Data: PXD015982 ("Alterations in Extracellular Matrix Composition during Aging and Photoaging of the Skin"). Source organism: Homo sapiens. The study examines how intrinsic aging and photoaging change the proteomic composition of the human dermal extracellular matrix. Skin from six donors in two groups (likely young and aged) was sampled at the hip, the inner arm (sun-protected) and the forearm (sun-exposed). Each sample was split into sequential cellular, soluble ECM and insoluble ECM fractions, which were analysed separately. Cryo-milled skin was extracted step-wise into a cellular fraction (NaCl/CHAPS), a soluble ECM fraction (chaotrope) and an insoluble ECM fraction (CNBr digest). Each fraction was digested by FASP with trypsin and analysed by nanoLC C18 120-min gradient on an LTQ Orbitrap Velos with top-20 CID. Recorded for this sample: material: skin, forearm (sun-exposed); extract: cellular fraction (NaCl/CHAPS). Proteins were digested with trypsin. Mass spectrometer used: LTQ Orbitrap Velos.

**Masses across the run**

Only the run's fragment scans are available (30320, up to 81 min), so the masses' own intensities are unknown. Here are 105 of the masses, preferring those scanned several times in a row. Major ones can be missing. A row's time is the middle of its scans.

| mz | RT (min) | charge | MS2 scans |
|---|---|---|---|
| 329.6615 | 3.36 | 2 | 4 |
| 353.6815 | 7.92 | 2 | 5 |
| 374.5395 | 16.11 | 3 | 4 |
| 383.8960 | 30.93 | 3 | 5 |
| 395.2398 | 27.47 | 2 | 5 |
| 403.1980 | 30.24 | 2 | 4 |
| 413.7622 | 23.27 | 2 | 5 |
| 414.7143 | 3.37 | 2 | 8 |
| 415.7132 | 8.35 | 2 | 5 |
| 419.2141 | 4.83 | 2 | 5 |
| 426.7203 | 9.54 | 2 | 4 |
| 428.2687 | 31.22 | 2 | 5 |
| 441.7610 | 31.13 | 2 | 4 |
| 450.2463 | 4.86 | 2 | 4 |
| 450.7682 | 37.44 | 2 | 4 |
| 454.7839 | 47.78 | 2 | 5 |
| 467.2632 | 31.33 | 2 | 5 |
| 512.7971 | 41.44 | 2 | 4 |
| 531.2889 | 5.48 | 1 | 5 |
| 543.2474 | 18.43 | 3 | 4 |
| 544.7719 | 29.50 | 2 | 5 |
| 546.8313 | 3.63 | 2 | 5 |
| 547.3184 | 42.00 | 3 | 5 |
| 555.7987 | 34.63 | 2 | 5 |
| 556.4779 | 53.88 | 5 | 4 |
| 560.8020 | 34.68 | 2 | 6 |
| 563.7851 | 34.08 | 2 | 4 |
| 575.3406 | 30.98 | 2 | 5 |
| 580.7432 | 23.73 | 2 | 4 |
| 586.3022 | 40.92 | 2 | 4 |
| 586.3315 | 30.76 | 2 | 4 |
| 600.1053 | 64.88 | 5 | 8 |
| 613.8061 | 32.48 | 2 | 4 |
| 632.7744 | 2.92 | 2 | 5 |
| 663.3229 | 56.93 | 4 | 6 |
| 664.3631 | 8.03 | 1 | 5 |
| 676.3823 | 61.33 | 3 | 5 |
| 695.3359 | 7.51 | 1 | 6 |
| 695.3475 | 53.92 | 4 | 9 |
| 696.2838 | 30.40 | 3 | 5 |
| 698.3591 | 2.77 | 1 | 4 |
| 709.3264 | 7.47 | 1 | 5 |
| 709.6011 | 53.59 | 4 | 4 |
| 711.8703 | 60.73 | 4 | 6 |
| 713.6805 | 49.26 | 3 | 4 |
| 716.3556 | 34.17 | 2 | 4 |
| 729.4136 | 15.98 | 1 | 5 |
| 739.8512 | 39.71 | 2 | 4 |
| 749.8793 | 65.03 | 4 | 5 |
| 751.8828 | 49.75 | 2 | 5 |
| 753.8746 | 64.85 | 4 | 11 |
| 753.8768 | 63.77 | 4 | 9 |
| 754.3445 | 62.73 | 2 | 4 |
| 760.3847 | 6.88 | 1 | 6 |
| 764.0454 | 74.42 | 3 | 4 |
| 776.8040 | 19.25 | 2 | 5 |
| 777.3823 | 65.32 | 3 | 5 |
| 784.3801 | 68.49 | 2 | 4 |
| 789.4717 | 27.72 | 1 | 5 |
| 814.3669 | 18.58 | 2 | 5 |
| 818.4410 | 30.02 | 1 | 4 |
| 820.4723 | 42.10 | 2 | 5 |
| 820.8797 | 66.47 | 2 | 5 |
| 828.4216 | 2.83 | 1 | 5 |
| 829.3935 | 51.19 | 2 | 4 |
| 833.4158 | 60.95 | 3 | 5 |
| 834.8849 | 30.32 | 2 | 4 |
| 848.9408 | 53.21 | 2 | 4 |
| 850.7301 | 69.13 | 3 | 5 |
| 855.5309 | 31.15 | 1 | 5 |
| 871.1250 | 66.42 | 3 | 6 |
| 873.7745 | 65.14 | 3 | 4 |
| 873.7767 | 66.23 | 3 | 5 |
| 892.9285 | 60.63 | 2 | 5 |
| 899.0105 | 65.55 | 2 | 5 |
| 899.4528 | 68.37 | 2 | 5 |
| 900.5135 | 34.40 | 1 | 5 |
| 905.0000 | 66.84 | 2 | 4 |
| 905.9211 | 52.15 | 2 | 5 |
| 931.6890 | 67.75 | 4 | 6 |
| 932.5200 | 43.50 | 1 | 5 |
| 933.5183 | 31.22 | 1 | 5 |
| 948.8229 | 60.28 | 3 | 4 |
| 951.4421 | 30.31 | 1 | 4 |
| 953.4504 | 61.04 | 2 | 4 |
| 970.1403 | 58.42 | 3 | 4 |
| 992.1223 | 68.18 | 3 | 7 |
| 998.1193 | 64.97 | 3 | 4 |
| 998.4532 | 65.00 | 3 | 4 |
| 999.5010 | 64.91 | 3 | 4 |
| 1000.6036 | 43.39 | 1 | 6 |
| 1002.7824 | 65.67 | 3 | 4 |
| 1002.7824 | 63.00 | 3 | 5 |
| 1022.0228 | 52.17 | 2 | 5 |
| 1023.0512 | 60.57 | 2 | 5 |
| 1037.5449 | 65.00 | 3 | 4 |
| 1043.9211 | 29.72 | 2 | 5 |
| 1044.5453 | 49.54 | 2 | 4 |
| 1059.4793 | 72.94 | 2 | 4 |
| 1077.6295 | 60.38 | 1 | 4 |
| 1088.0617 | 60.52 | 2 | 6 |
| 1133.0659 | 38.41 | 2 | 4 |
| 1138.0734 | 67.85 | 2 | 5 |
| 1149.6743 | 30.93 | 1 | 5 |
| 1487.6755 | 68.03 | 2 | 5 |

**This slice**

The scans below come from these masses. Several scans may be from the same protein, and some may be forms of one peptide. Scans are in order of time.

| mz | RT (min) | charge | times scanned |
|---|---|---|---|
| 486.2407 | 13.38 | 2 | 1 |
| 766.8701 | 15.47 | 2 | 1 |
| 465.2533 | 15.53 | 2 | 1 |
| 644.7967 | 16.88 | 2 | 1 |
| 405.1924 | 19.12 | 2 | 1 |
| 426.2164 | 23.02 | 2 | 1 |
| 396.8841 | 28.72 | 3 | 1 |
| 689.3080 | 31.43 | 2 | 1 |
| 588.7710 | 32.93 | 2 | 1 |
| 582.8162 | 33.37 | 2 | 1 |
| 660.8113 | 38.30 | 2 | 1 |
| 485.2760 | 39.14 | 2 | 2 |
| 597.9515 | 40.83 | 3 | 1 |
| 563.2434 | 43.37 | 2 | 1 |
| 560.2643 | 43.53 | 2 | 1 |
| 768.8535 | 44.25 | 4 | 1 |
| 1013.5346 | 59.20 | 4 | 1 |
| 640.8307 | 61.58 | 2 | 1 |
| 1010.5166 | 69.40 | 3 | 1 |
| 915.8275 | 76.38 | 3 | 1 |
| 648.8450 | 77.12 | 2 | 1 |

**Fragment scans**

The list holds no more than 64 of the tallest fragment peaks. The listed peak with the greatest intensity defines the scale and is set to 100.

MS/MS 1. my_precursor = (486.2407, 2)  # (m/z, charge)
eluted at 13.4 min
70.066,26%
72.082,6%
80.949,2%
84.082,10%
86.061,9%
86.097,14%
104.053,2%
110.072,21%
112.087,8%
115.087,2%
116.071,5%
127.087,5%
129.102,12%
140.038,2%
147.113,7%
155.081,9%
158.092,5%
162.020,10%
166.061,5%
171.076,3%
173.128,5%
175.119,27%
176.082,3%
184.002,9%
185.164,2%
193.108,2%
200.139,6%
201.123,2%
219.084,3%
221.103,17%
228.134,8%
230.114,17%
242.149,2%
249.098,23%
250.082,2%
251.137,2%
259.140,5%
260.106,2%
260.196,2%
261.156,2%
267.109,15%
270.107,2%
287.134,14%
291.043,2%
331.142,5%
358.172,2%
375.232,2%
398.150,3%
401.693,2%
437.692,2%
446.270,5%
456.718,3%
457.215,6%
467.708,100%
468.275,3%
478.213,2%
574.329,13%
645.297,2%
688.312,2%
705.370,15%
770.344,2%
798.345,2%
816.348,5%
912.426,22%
Fragment ions: 175.119: y1 +R, 375.232: y3 +VT, 446.270: y4 +A, 574.329: y5 +Q, 705.370: y6 +M, 267.109: b2 +EH, 398.150: b3 +M, 158.092: y1-17, 259.140: y2-17, 249.098: b2-18, 331.142: internal-MQA, 72.082: immonium V, 104.053: immonium M, 110.072: immonium H, 112.087: immonium R-17
Assignment: EHMQAVTR
Estimated confidence: 99%
Also possible: n/a

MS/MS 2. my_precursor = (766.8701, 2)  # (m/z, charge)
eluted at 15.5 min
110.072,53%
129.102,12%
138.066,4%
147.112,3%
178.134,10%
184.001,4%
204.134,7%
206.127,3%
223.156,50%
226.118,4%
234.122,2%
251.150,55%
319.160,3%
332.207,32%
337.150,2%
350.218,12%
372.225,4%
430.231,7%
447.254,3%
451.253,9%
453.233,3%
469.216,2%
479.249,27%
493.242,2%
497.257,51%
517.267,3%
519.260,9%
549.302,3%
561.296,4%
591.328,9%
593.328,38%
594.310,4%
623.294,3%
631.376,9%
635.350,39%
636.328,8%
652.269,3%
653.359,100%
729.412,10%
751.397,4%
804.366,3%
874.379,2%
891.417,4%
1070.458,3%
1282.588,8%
Fragment ions: 147.112: y1 +K, 204.134: y2 +G, 319.160: y3 +D, 447.254: y4 +K, 561.296: y5 +N, 891.417: y8 +SDQ, 1282.588: y11 +VYE, 251.150: b2 +HL, 350.218: b3 +V, 129.102: y1-18, 430.231: y4-17, 874.379: y8-17, 332.207: b3-18, 223.156: a2, 110.072: immonium H
Assignment: HLVYESDQNKDGK
Estimated confidence: 99%
Also possible: n/a

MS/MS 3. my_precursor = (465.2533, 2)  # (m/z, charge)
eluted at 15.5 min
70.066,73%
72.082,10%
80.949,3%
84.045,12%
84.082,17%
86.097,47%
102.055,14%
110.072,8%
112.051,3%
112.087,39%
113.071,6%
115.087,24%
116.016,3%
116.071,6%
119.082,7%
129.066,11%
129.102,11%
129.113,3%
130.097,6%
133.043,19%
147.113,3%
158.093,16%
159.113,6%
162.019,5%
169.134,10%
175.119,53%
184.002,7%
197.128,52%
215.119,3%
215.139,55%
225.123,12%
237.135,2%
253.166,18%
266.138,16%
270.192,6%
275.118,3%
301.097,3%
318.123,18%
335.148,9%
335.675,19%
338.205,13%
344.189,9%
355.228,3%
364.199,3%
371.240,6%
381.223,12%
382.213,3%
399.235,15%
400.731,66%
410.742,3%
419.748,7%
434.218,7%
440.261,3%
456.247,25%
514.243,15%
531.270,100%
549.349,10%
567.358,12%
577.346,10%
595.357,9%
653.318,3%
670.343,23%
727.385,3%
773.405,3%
Fragment ions: 175.119: y1 +R, 335.148: y2 +C(+57.02), 434.218: y3 +V, 531.270: y4 +P, 266.138: y4^2, 344.189: y5^2 +R, 400.731: y6^2 +I, 399.235: b3 +EIR, 595.357: b5 +PV, 158.093: y1-17, 318.123: y2-17, 514.243: y4-17, 670.343: y5-17, 335.675: y5-17^2, 225.123: b2-18, 381.223: b3-18, 577.346: b5-18, 102.055: a1, 215.139: a2, 371.240: a3, 567.358: a5, 456.247: precursor-18^2, 169.134: internal-PV-28, 197.128: internal-PV, 270.192: internal-IR, 70.066: immonium P, 72.082: immonium V, 84.045: immonium E-18, 86.097: immonium L/I, 112.087: immonium R-17, 129.113: immonium R, 133.043: immonium C(cam)
Assignment: EIRPVC(+57.02)R
Estimated confidence: 99%
Also possible: n/a

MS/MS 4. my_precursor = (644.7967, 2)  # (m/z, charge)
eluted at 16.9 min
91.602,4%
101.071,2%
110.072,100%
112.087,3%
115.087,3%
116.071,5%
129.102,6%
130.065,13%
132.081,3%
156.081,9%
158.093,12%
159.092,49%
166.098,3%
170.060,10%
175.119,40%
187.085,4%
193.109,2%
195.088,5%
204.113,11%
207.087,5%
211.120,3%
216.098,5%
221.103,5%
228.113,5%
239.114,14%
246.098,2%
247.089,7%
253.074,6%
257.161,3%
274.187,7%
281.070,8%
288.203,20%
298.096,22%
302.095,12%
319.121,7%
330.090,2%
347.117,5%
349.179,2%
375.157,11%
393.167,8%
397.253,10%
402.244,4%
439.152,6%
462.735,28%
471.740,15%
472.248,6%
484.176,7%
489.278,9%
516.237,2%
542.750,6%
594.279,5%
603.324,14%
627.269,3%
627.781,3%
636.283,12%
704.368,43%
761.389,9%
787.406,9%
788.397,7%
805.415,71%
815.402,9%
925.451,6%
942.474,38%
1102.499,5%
Fragment ions: 175.119: y1 +R, 274.187: y2 +V, 402.244: y3 +Q, 489.278: y4 +S, 603.324: y5 +N, 704.368: y6 +T, 805.415: y7 +T, 942.474: y8 +H, 471.740: y8^2, 1102.499: y9 +C(+57.02), 347.117: b2 +WC(+57.02), 484.176: b3 +H, 158.093: y1-17, 257.161: y2-17, 472.248: y4-17, 787.406: y7-18, 925.451: y8-17, 462.735: y8-18^2, 542.750: y9-18^2, 319.121: a2, 636.283: precursor-17^2, 211.120: internal-HT-28, 216.098: internal-TN, 221.103: internal-HT-18, 239.114: internal-HT, 298.096: internal-C(+57.02)H, 101.071: immonium Q, 110.072: immonium H, 112.087: immonium R-17, 159.092: immonium W
Assignment: WC(+57.02)HTTNSQVR
Estimated confidence: 99%
Also possible: n/a

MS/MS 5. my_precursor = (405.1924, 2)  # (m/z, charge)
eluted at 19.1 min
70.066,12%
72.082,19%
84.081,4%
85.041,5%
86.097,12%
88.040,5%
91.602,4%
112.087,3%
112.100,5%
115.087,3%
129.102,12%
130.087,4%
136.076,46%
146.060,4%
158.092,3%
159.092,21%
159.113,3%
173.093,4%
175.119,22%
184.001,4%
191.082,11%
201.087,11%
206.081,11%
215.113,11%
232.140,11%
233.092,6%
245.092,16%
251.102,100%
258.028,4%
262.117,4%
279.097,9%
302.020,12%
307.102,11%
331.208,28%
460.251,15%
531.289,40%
Fragment ions: 175.119: y1 +R, 232.140: y2 +G, 331.208: y3 +V, 460.251: y4 +E, 531.289: y5 +A, 279.097: b2 +DY, 158.092: y1-17, 215.113: y2-17, 88.040: a1, 251.102: a2, 173.093: internal-AE-28, 201.087: internal-AE, 72.082: immonium V, 112.087: immonium R-17, 136.076: immonium Y
Assignment: DYAEVGR
Estimated confidence: 99%
Also possible: n/a

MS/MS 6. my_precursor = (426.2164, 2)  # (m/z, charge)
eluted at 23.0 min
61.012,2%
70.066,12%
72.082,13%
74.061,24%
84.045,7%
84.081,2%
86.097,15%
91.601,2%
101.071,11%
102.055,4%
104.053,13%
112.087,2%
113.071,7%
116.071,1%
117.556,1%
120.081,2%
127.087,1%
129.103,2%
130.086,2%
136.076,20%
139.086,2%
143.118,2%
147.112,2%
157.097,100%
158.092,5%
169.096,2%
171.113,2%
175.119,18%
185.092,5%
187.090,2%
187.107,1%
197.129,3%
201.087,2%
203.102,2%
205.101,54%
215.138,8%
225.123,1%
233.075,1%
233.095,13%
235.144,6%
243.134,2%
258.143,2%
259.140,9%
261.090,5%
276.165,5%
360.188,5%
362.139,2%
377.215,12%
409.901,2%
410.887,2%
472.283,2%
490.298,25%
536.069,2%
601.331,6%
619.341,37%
Fragment ions: 175.119: y1 +R, 276.165: y2 +T, 377.215: y3 +T, 490.298: y4 +L, 619.341: y5 +E, 233.095: b2 +TM, 362.139: b3 +E, 158.092: y1-17, 259.140: y2-17, 360.188: y3-17, 472.283: y4-18, 601.331: y5-18, 74.061: a1, 205.101: a2, 185.092: internal-TT-18, 197.129: internal-LT-18, 203.102: internal-TT, 215.138: internal-LT, 225.123: internal-EL-18, 243.134: internal-EL, 261.090: internal-ME, 84.045: immonium E-18, 86.097: immonium L/I, 102.055: immonium E, 104.053: immonium M, 112.087: immonium R-17
Assignment: TMELTTR
Estimated confidence: 99%
Also possible: n/a

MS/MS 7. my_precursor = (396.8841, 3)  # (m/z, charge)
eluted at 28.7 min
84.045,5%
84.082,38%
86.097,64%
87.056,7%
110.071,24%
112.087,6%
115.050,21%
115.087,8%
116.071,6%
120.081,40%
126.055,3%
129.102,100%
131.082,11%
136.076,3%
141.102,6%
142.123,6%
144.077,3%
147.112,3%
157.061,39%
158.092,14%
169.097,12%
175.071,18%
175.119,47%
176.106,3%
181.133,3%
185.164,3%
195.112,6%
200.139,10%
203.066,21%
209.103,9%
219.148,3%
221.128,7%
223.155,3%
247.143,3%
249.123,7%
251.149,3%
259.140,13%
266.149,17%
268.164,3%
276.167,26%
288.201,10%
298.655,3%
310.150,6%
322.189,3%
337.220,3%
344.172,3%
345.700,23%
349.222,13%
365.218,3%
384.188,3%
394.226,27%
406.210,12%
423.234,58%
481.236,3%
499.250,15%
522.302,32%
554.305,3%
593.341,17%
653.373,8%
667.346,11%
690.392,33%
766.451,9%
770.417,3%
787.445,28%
Fragment ions: 175.119: y1 +R, 276.167: y2 +T, 423.234: y3 +F, 522.302: y4 +V, 593.341: y5 +A, 690.392: y6 +P, 345.700: y6^2, 787.445: y7 +P, 394.226: y7^2, 203.066: b2 +SD, 499.250: b5 +AKP, 298.655: b6^2 +P, 667.346: b7 +A, 158.092: y1-17, 259.140: y2-17, 406.210: y3-17, 770.417: y7-17, 384.188: b4-18, 481.236: b5-18, 175.071: a2, 141.102: internal-PA-28, 169.097: internal-PA, 195.112: internal-PP, 200.139: internal-AK, 219.148: internal-VF-28, 221.128: internal-FT-28, 247.143: internal-VF, 249.123: internal-FT, 266.149: internal-PPA, 268.164: internal-PAV, 365.218: internal-PPAV, 84.082: immonium K-17, 112.087: immonium R-17, 120.081: immonium F
Assignment: SDAKPPAVFTR
Estimated confidence: 99%
Also possible: n/a

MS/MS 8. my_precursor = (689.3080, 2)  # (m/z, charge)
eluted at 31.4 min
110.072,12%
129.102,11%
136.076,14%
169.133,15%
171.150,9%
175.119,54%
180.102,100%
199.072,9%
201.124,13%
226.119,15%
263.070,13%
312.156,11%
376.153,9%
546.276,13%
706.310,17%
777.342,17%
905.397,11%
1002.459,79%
Fragment ions: 175.119: y1 +R, 546.276: y4 +SHF, 706.310: y5 +C(+57.02), 777.342: y6 +A, 905.397: y7 +Q, 1002.459: y8 +P, 376.153: b3 +LM(+15.99)D, 312.156: b3-64, 226.119: internal-PQ, 263.070: internal-M(+15.99)D, 110.072: immonium H
Assignment: LM(+15.99)DPQAC(+57.02)SHFR
Estimated confidence: 99%
Also possible: n/a

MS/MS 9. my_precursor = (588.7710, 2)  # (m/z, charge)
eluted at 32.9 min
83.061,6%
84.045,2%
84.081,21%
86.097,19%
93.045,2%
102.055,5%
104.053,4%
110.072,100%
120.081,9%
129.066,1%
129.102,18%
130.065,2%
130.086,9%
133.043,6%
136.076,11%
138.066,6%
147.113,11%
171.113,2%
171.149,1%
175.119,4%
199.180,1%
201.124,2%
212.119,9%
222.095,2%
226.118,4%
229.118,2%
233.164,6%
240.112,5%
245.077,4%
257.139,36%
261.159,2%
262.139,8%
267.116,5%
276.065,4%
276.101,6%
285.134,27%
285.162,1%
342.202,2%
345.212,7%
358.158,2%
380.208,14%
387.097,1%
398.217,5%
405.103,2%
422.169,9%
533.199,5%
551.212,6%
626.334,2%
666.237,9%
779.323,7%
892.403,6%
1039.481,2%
Fragment ions: 147.113: y1 +K, 262.139: y2 +D, 422.169: y3 +C(+57.02), 551.212: y4 +E, 666.237: y5 +D, 779.323: y6 +L, 892.403: y7 +I, 1039.481: y8 +F, 285.134: b2 +HF, 398.217: b3 +I, 626.334: b5 +LD, 129.102: y1-18, 130.086: y1-17, 533.199: y4-18, 380.208: b3-18, 257.139: a2, 201.124: internal-LD-28, 229.118: internal-LD, 233.164: internal-FI-28, 245.077: internal-DE, 261.159: internal-FI, 276.065: internal-C(+57.02)D, 342.202: internal-ILD, 358.158: internal-LDE, 84.045: immonium E-18, 84.081: immonium K-17, 86.097: immonium L/I, 102.055: immonium E, 110.072: immonium H, 120.081: immonium F, 133.043: immonium C(cam)
Assignment: HFILDEC(+57.02)DK
Estimated confidence: 99%
Also possible: n/a

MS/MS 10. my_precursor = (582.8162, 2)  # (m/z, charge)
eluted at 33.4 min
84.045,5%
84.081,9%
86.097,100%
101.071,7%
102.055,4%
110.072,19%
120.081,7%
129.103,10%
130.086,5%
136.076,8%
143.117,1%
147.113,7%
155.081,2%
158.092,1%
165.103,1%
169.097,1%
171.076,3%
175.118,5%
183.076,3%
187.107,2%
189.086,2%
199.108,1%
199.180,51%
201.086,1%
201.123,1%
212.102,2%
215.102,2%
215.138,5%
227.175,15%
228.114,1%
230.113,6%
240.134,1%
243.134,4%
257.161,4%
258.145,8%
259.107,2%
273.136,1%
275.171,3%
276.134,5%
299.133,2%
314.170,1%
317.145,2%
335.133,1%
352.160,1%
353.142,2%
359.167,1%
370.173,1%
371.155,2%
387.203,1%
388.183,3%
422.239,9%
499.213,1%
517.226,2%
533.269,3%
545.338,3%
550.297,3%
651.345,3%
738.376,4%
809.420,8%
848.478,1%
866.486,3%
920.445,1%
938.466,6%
Fragment ions: 147.113: y1 +K, 275.171: y2 +Q, 422.239: y3 +F, 550.297: y4 +Q, 651.345: y5 +T, 738.376: y6 +S, 809.420: y7 +A, 227.175: b2 +LL, 129.103: y1-18, 130.086: y1-17, 257.161: y2-18, 258.145: y2-17, 533.269: y4-17, 920.445: y8-18, 199.180: a2, 171.076: internal-ST-18, 183.076: internal-EA-18, 189.086: internal-ST, 201.086: internal-EA, 212.102: internal-TQ-18, 215.138: internal-LE-28, 230.113: internal-TQ, 243.134: internal-LE, 276.134: internal-QF, 299.133: internal-STQ-18, 314.170: internal-LEA, 317.145: internal-STQ, 388.183: internal-ASTQ, 84.045: immonium E-18, 84.081: immonium K-17, 86.097: immonium L/I, 101.071: immonium Q, 102.055: immonium E, 120.081: immonium F
Assignment: LLEASTQFQK
Estimated confidence: 99%
Also possible: n/a

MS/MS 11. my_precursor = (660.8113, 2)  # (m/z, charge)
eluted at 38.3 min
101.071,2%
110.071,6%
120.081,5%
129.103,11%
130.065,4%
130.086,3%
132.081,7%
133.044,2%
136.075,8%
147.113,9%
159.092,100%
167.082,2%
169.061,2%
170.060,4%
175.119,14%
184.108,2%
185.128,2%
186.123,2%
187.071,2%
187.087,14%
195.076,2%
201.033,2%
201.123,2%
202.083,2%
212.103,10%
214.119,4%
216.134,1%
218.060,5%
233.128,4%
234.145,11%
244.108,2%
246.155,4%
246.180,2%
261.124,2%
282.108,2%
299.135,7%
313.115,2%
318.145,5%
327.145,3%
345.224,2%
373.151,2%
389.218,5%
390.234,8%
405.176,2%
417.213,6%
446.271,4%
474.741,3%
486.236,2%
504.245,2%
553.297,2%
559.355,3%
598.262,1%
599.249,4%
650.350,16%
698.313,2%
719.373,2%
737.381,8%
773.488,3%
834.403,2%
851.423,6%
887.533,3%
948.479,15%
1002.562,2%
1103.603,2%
Fragment ions: 147.113: y1 +K, 234.145: y2 +S, 390.234: y4 +GV, 553.297: y5 +Y, 650.350: y6 +P, 737.381: y7 +S, 851.423: y8 +N, 948.479: y9 +P, 474.741: y9^2, 187.071: b2 +EG, 373.151: b3 +W, 129.103: y1-18, 130.086: y1-17, 216.134: y2-18, 719.373: y7-18, 834.403: y8-17, 417.213: y8-18^2, 169.061: b2-18, 184.108: internal-PN-28, 202.083: internal-NS, 212.103: internal-PN, 233.128: internal-PY-28, 244.108: internal-GW, 261.124: internal-PY, 299.135: internal-PNS, 318.145: internal-PYG, 405.176: internal-SPYG, 504.245: internal-PYGVS, 136.075: immonium Y, 159.092: immonium W
Assignment: EGWPNSPYGVSK
Estimated confidence: 90%
Also possible: n/a
Likely co-fragmented peptide: GC(+57.02)TDNLTLTVAR (2+), giving 175.119: y1, 218.060: b2, 246.155: y2, 345.224: y3, 446.271: y4, 559.355: y5, 773.488: y7, 887.533: y8, 1002.562: y9, 1103.603: y10

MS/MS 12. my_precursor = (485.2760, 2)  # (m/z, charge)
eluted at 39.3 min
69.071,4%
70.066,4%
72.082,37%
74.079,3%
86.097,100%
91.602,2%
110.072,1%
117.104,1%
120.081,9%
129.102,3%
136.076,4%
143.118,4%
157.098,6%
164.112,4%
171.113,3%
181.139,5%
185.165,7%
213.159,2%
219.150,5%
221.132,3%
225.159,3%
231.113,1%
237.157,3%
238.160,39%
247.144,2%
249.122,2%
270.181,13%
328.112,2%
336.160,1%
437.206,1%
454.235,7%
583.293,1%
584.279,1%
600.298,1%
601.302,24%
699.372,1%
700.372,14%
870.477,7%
Fragment ions: 181.139: y1 +R(+6.02), 238.160: y2 +G, 454.235: y4 +TD, 601.302: y5 +F, 700.372: y6 +V, 870.477: y8 +GL, 157.098: b2 +VG, 270.181: b3 +L, 164.112: y1-17, 221.132: y2-17, 336.160: y3-17, 437.206: y4-17, 583.293: y5-18, 584.279: y5-17, 129.102: a2, 143.118: internal-GL-28, 171.113: internal-GL, 185.165: internal-LV-28, 213.159: internal-LV, 219.150: internal-VF-28, 231.113: internal-FT-18, 247.144: internal-VF, 249.122: internal-FT, 72.082: immonium V, 86.097: immonium L/I, 120.081: immonium F
Assignment: VGLVFTDGR(+6.02)
Estimated confidence: 50%
Also possible: VGIVFTDGR(+6.02) (50%)
Leucine and isoleucine cannot be told apart here.

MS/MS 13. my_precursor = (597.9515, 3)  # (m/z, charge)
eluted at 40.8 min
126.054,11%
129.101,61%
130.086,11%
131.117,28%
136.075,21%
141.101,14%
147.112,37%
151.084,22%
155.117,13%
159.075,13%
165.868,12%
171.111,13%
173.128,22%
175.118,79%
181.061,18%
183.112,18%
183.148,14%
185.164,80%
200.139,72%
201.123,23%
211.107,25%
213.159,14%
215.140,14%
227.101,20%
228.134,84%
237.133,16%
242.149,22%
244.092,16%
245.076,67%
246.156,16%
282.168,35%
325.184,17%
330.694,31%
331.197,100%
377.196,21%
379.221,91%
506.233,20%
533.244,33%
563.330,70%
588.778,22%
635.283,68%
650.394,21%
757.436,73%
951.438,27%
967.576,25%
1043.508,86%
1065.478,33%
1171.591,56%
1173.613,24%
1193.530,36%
Fragment ions: 175.118: y1 +R, 246.156: y2 +A, 377.196: y3 +M, 506.233: y4 +E, 635.283: y5 +E, 951.438: y7 +MK(+57.02), 1065.478: y8 +N, 533.244: y8^2, 1193.530: y9 +Q, 242.149: b2 +LQ
Assignment: LQDEIQNMK(+57.02)EEMAR
Estimated confidence: 70%
Also possible: n/a

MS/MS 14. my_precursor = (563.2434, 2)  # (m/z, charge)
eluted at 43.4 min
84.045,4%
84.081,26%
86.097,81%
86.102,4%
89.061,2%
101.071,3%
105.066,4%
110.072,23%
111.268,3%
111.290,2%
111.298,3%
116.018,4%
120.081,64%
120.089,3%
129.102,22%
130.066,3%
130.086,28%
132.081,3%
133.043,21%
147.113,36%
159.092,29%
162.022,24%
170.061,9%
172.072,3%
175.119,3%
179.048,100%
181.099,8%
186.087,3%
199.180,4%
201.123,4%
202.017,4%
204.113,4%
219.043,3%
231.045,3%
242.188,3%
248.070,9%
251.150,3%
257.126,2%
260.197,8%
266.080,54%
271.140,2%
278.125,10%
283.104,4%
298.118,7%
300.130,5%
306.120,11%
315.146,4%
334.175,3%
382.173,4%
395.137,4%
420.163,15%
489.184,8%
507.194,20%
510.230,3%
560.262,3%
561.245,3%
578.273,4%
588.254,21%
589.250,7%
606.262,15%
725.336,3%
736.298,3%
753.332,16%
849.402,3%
Fragment ions: none made
Assignment: no peptide assigned

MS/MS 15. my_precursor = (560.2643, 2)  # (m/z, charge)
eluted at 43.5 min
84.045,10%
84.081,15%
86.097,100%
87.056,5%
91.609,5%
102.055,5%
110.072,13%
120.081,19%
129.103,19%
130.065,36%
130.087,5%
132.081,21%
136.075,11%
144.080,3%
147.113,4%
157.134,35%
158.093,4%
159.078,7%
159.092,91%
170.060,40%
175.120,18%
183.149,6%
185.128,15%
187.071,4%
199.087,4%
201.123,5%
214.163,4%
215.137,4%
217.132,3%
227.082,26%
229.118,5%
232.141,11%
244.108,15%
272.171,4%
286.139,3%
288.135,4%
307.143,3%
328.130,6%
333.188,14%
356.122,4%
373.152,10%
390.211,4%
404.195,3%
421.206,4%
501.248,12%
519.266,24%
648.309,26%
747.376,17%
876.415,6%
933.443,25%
Fragment ions: 175.120: y1 +R, 232.141: y2 +G, 333.188: y3 +T, 519.266: y4 +W, 648.309: y5 +E, 747.376: y6 +V, 876.415: y7 +E, 933.443: y8 +G, 244.108: b2 +WG, 373.152: b3 +E, 158.093: y1-17, 286.139: internal-GEV, 84.045: immonium E-18, 102.055: immonium E, 159.092: immonium W
Assignment: WGEVEWTGR
Estimated confidence: 99%
Also possible: n/a

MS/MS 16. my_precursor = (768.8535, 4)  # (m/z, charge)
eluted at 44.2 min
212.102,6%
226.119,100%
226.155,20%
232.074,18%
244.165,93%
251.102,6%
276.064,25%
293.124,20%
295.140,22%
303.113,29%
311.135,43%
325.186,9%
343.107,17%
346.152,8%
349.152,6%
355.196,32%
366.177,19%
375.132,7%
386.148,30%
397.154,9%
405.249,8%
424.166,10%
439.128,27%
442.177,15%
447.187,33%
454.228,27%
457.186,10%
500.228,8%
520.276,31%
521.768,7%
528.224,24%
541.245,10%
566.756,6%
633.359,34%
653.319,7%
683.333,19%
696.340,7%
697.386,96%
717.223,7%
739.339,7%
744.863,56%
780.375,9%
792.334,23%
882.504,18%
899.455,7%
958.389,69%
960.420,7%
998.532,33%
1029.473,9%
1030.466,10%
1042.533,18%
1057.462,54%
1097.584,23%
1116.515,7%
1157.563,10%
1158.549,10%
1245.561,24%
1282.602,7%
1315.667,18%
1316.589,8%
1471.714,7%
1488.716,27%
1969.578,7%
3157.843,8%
Fragment ions: 244.165: y2 +PK, 697.386: y6, 882.504: y8 +GK, 1042.533: y9 +C(+57.02), 521.768: y9^2, 1157.563: y10 +D, 696.340: y12^2 +SF, 1488.716: y13 +P, 744.863: y13^2, 780.375: y14^2 +A, 405.249: b3 +KLY, 520.276: b4 +D, 683.333: b5 +Y, 958.389: b7 +C(+57.02)D, 1057.462: b8 +V, 226.155: y2-18, 355.196: y3-18, 1029.473: a8, 226.119: internal-PQ, 232.074: internal-C(+57.02)A, 276.064: internal-C(+57.02)D, 303.113: internal-C(+57.02)AA, 325.186: internal-VPQ, 346.152: internal-C(+57.02)GK, 375.132: internal-C(+57.02)DV, 386.148: internal-PQC(+57.02), 439.128: internal-DYC(+57.02), 447.187: internal-PSFD, 454.228: internal-PQVE, 457.186: internal-PQC(+57.02)A, 528.224: internal-PQC(+57.02)AA
Assignment: KLYDYC(+57.02)DVPQC(+57.02)AAPSFDC(+57.02)GKPQVEPK
Estimated confidence: 99%
Also possible: n/a

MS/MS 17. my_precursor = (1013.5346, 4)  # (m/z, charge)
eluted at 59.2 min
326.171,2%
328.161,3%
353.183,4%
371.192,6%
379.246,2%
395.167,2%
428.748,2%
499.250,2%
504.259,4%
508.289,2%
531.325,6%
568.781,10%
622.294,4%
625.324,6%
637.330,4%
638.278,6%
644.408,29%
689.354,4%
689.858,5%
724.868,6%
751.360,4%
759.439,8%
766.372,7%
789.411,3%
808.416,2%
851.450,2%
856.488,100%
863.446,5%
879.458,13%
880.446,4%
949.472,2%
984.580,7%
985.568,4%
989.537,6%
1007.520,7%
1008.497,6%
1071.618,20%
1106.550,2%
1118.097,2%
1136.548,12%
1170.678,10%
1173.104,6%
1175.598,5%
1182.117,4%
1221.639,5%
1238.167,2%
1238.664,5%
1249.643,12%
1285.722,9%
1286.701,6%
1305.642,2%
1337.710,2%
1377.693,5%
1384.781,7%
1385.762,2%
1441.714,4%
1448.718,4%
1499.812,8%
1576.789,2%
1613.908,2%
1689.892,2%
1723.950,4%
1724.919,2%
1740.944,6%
Fragment ions: 531.325: y5, 644.408: y6 +L, 759.439: y7 +D, 856.488: y8 +P, 428.748: y8^2, 984.580: y9 +K, 1071.618: y10 +S, 1170.678: y11 +V, 1285.722: y12 +D, 1384.781: y13 +V, 1499.812: y14 +D, 1740.944: y16 +QI, 1238.167: y22^2, 1337.710: y24^2 +AQ, 379.246: b3 +KLH, 508.289: b4 +E, 637.330: b5 +E, 766.372: b6 +E, 879.458: b7 +I, 1007.520: b8 +Q, 504.259: b8^2, 1136.548: b9 +E, 568.781: b9^2, 1249.643: b10 +L, 625.324: b10^2, 1377.693: b11 +Q, 689.354: b11^2, 1448.718: b12 +A, 724.868: b12^2, 1576.789: b13 +Q, 1689.892: b14 +I, 1106.550: b18^2, 851.450: b21^3 +VQI, 1723.950: y16-17, 1173.104: y21-17^2, 1221.639: a10, 326.171: internal-PDL, 328.161: internal-QAQ, 353.183: internal-EIQ-18, 371.192: internal-EIQ, 395.167: internal-EQH, 499.250: internal-QELQ, 689.858: b11^2 iso1, 1238.664: y22^2 iso1
Assignment: KLHEEEIQELQAQIQEQHVQIDVDVSKPDLTAALR
Estimated confidence: 99%
Also possible: n/a

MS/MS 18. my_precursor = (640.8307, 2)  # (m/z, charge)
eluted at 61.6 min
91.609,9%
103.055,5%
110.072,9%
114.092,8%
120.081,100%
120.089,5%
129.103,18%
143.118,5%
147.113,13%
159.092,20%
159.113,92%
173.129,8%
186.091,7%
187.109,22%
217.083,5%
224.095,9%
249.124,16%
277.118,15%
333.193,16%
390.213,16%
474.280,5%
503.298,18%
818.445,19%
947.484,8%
Fragment ions: 147.113: y1 +K, 333.193: y2 +W, 390.213: y3 +G, 503.298: y4 +L, 818.445: y7 +SLD, 947.484: y8 +E, 187.109: b2 +SV, 129.103: y1-18, 159.113: a2, 217.083: internal-ES, 249.124: internal-FE-28, 277.118: internal-FE, 120.081: immonium F, 159.092: immonium W
Assignment: SVFESLDLGWK
Estimated confidence: 99%
Also possible: n/a

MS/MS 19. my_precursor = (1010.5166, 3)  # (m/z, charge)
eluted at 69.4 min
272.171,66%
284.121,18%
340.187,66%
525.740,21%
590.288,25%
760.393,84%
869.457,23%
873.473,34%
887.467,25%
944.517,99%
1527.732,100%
Fragment ions: 590.288: y5, 760.393: y7 +GL, 873.473: y8 +L, 944.517: y9 +A, 1527.732: y15, 887.467: b9, 869.457: b9-18, 284.121: internal-PGE, 340.187: internal-PLE
Assignment: SNLVGM(+15.99)GVIPLEYLPGENADALGLTGQER
Estimated confidence: 60%
Also possible: n/a

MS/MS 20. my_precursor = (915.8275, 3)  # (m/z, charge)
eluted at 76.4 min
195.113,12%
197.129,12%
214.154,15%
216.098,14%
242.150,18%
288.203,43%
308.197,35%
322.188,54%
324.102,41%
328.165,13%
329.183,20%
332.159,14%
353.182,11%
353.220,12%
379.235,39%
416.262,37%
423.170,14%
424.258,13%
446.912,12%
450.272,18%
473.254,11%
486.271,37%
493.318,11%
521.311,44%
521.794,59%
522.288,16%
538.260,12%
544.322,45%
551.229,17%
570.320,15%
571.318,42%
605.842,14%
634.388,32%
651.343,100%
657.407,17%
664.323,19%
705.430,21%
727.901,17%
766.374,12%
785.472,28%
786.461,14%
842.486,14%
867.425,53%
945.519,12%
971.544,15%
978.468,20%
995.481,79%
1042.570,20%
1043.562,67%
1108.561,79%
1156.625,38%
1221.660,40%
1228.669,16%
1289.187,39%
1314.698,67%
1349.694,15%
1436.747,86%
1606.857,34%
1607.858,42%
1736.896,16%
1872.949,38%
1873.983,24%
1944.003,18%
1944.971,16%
Fragment ions: 322.188: y2 +FR, 538.260: y4 +SE, 651.343: y5 +L, 766.374: y6 +D, 867.425: y7 +T, 995.481: y8 +Q, 1108.561: y9 +L, 1221.660: y10 +L, 1349.694: y11 +Q, 1436.747: y12 +S, 1606.857: y14 +AV, 1872.949: y16 +HE, 1944.003: y17 +A, 1289.187: y24^2, 570.320: b12^2, 605.842: b13^2 +A, 978.468: y8-17, 308.197: internal-PPL, 329.183: internal-SQL, 353.220: internal-PLAA, 379.235: internal-PPLA, 424.258: internal-PLAAA, 450.272: internal-PPLAA, 521.311: internal-PPLAAA, 1607.858: y14 iso1
Assignment: APPPLAAALAHEAVSQLLQTDLSEFR
Estimated confidence: 99%
Also possible: n/a

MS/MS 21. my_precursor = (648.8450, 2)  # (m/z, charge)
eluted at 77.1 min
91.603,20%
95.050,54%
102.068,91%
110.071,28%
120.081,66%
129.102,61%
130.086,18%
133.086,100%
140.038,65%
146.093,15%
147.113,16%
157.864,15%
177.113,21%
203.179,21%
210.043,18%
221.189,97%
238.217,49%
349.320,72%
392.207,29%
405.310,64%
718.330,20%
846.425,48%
Fragment ions: none made
Assignment: unidentified

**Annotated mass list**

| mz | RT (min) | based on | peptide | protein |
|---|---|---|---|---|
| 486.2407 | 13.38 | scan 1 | EHMQAVTR | ATP6V1B1 |
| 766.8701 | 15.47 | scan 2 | HLVYESDQNKDGK | CALU |
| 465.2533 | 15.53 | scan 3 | EIRPVC(+57.02)R | DDX39B |
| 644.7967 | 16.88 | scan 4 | WC(+57.02)HTTNSQVR | PLG |
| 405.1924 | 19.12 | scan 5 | DYAEVGR | HP |
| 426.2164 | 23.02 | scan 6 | TMELTTR | AQP5 |
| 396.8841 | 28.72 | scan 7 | SDAKPPAVFTR | CMA1 |
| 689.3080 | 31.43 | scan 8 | LM(+15.99)DPQAC(+57.02)SHFR | CMA1 |
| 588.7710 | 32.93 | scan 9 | HFILDEC(+57.02)DK | DDX39B |
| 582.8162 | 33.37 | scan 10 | LLEASTQFQK | SLC12A2 |
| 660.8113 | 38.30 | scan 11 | EGWPNSPYGVSK | CBR3 |
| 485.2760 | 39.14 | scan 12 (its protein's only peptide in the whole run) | VGLVFTDGR(+6.02) (I or L uncertain) | MATN4 (or a close relative) (rests on one peptide) |
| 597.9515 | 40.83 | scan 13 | LQDEIQNMK(+57.02)EEMAR (uncertain) | VIM, if the peptide is right |
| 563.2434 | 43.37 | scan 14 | no label | - |
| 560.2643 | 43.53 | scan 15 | WGEVEWTGR | CAPN2 |
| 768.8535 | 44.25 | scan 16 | KLYDYC(+57.02)DVPQC(+57.02)AAPSFDC(+57.02)GKPQVEPK | PLG |
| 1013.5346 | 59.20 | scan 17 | KLHEEEIQELQAQIQEQHVQIDVDVSKPDLTAALR | VIM |
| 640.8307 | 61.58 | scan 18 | SVFESLDLGWK | ATP6V1B1 |
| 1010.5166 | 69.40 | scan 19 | SNLVGM(+15.99)GVIPLEYLPGENADALGLTGQER (uncertain) | ACO1, if the peptide is right |
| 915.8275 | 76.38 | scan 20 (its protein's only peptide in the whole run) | APPPLAAALAHEAVSQLLQTDLSEFR | PPM1F (rests on one peptide) |
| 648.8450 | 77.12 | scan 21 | no label | - |

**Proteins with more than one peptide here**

- Scans 1 and 18: 2 peptides of V-type proton ATPase subunit B, kidney isoform (ATP6V1B1, P15313). These scans cover residues 24-31 and 466-476 of its 513 residues.
- Scans 3 and 9: 2 peptides of Spliceosome RNA helicase DDX39B (DDX39B, Q13838). These scans cover residues 192-200 and 234-240 of its 428 residues.
- Scans 4 and 16: 2 peptides of Plasminogen (PLG, P00747). These scans cover residues 334-343 and 550-575 of its 810 residues.
- Scans 7 and 8: 2 peptides of Chymase (CMA1, P23946). These scans cover residues 169-179 and 222-232 of its 247 residues.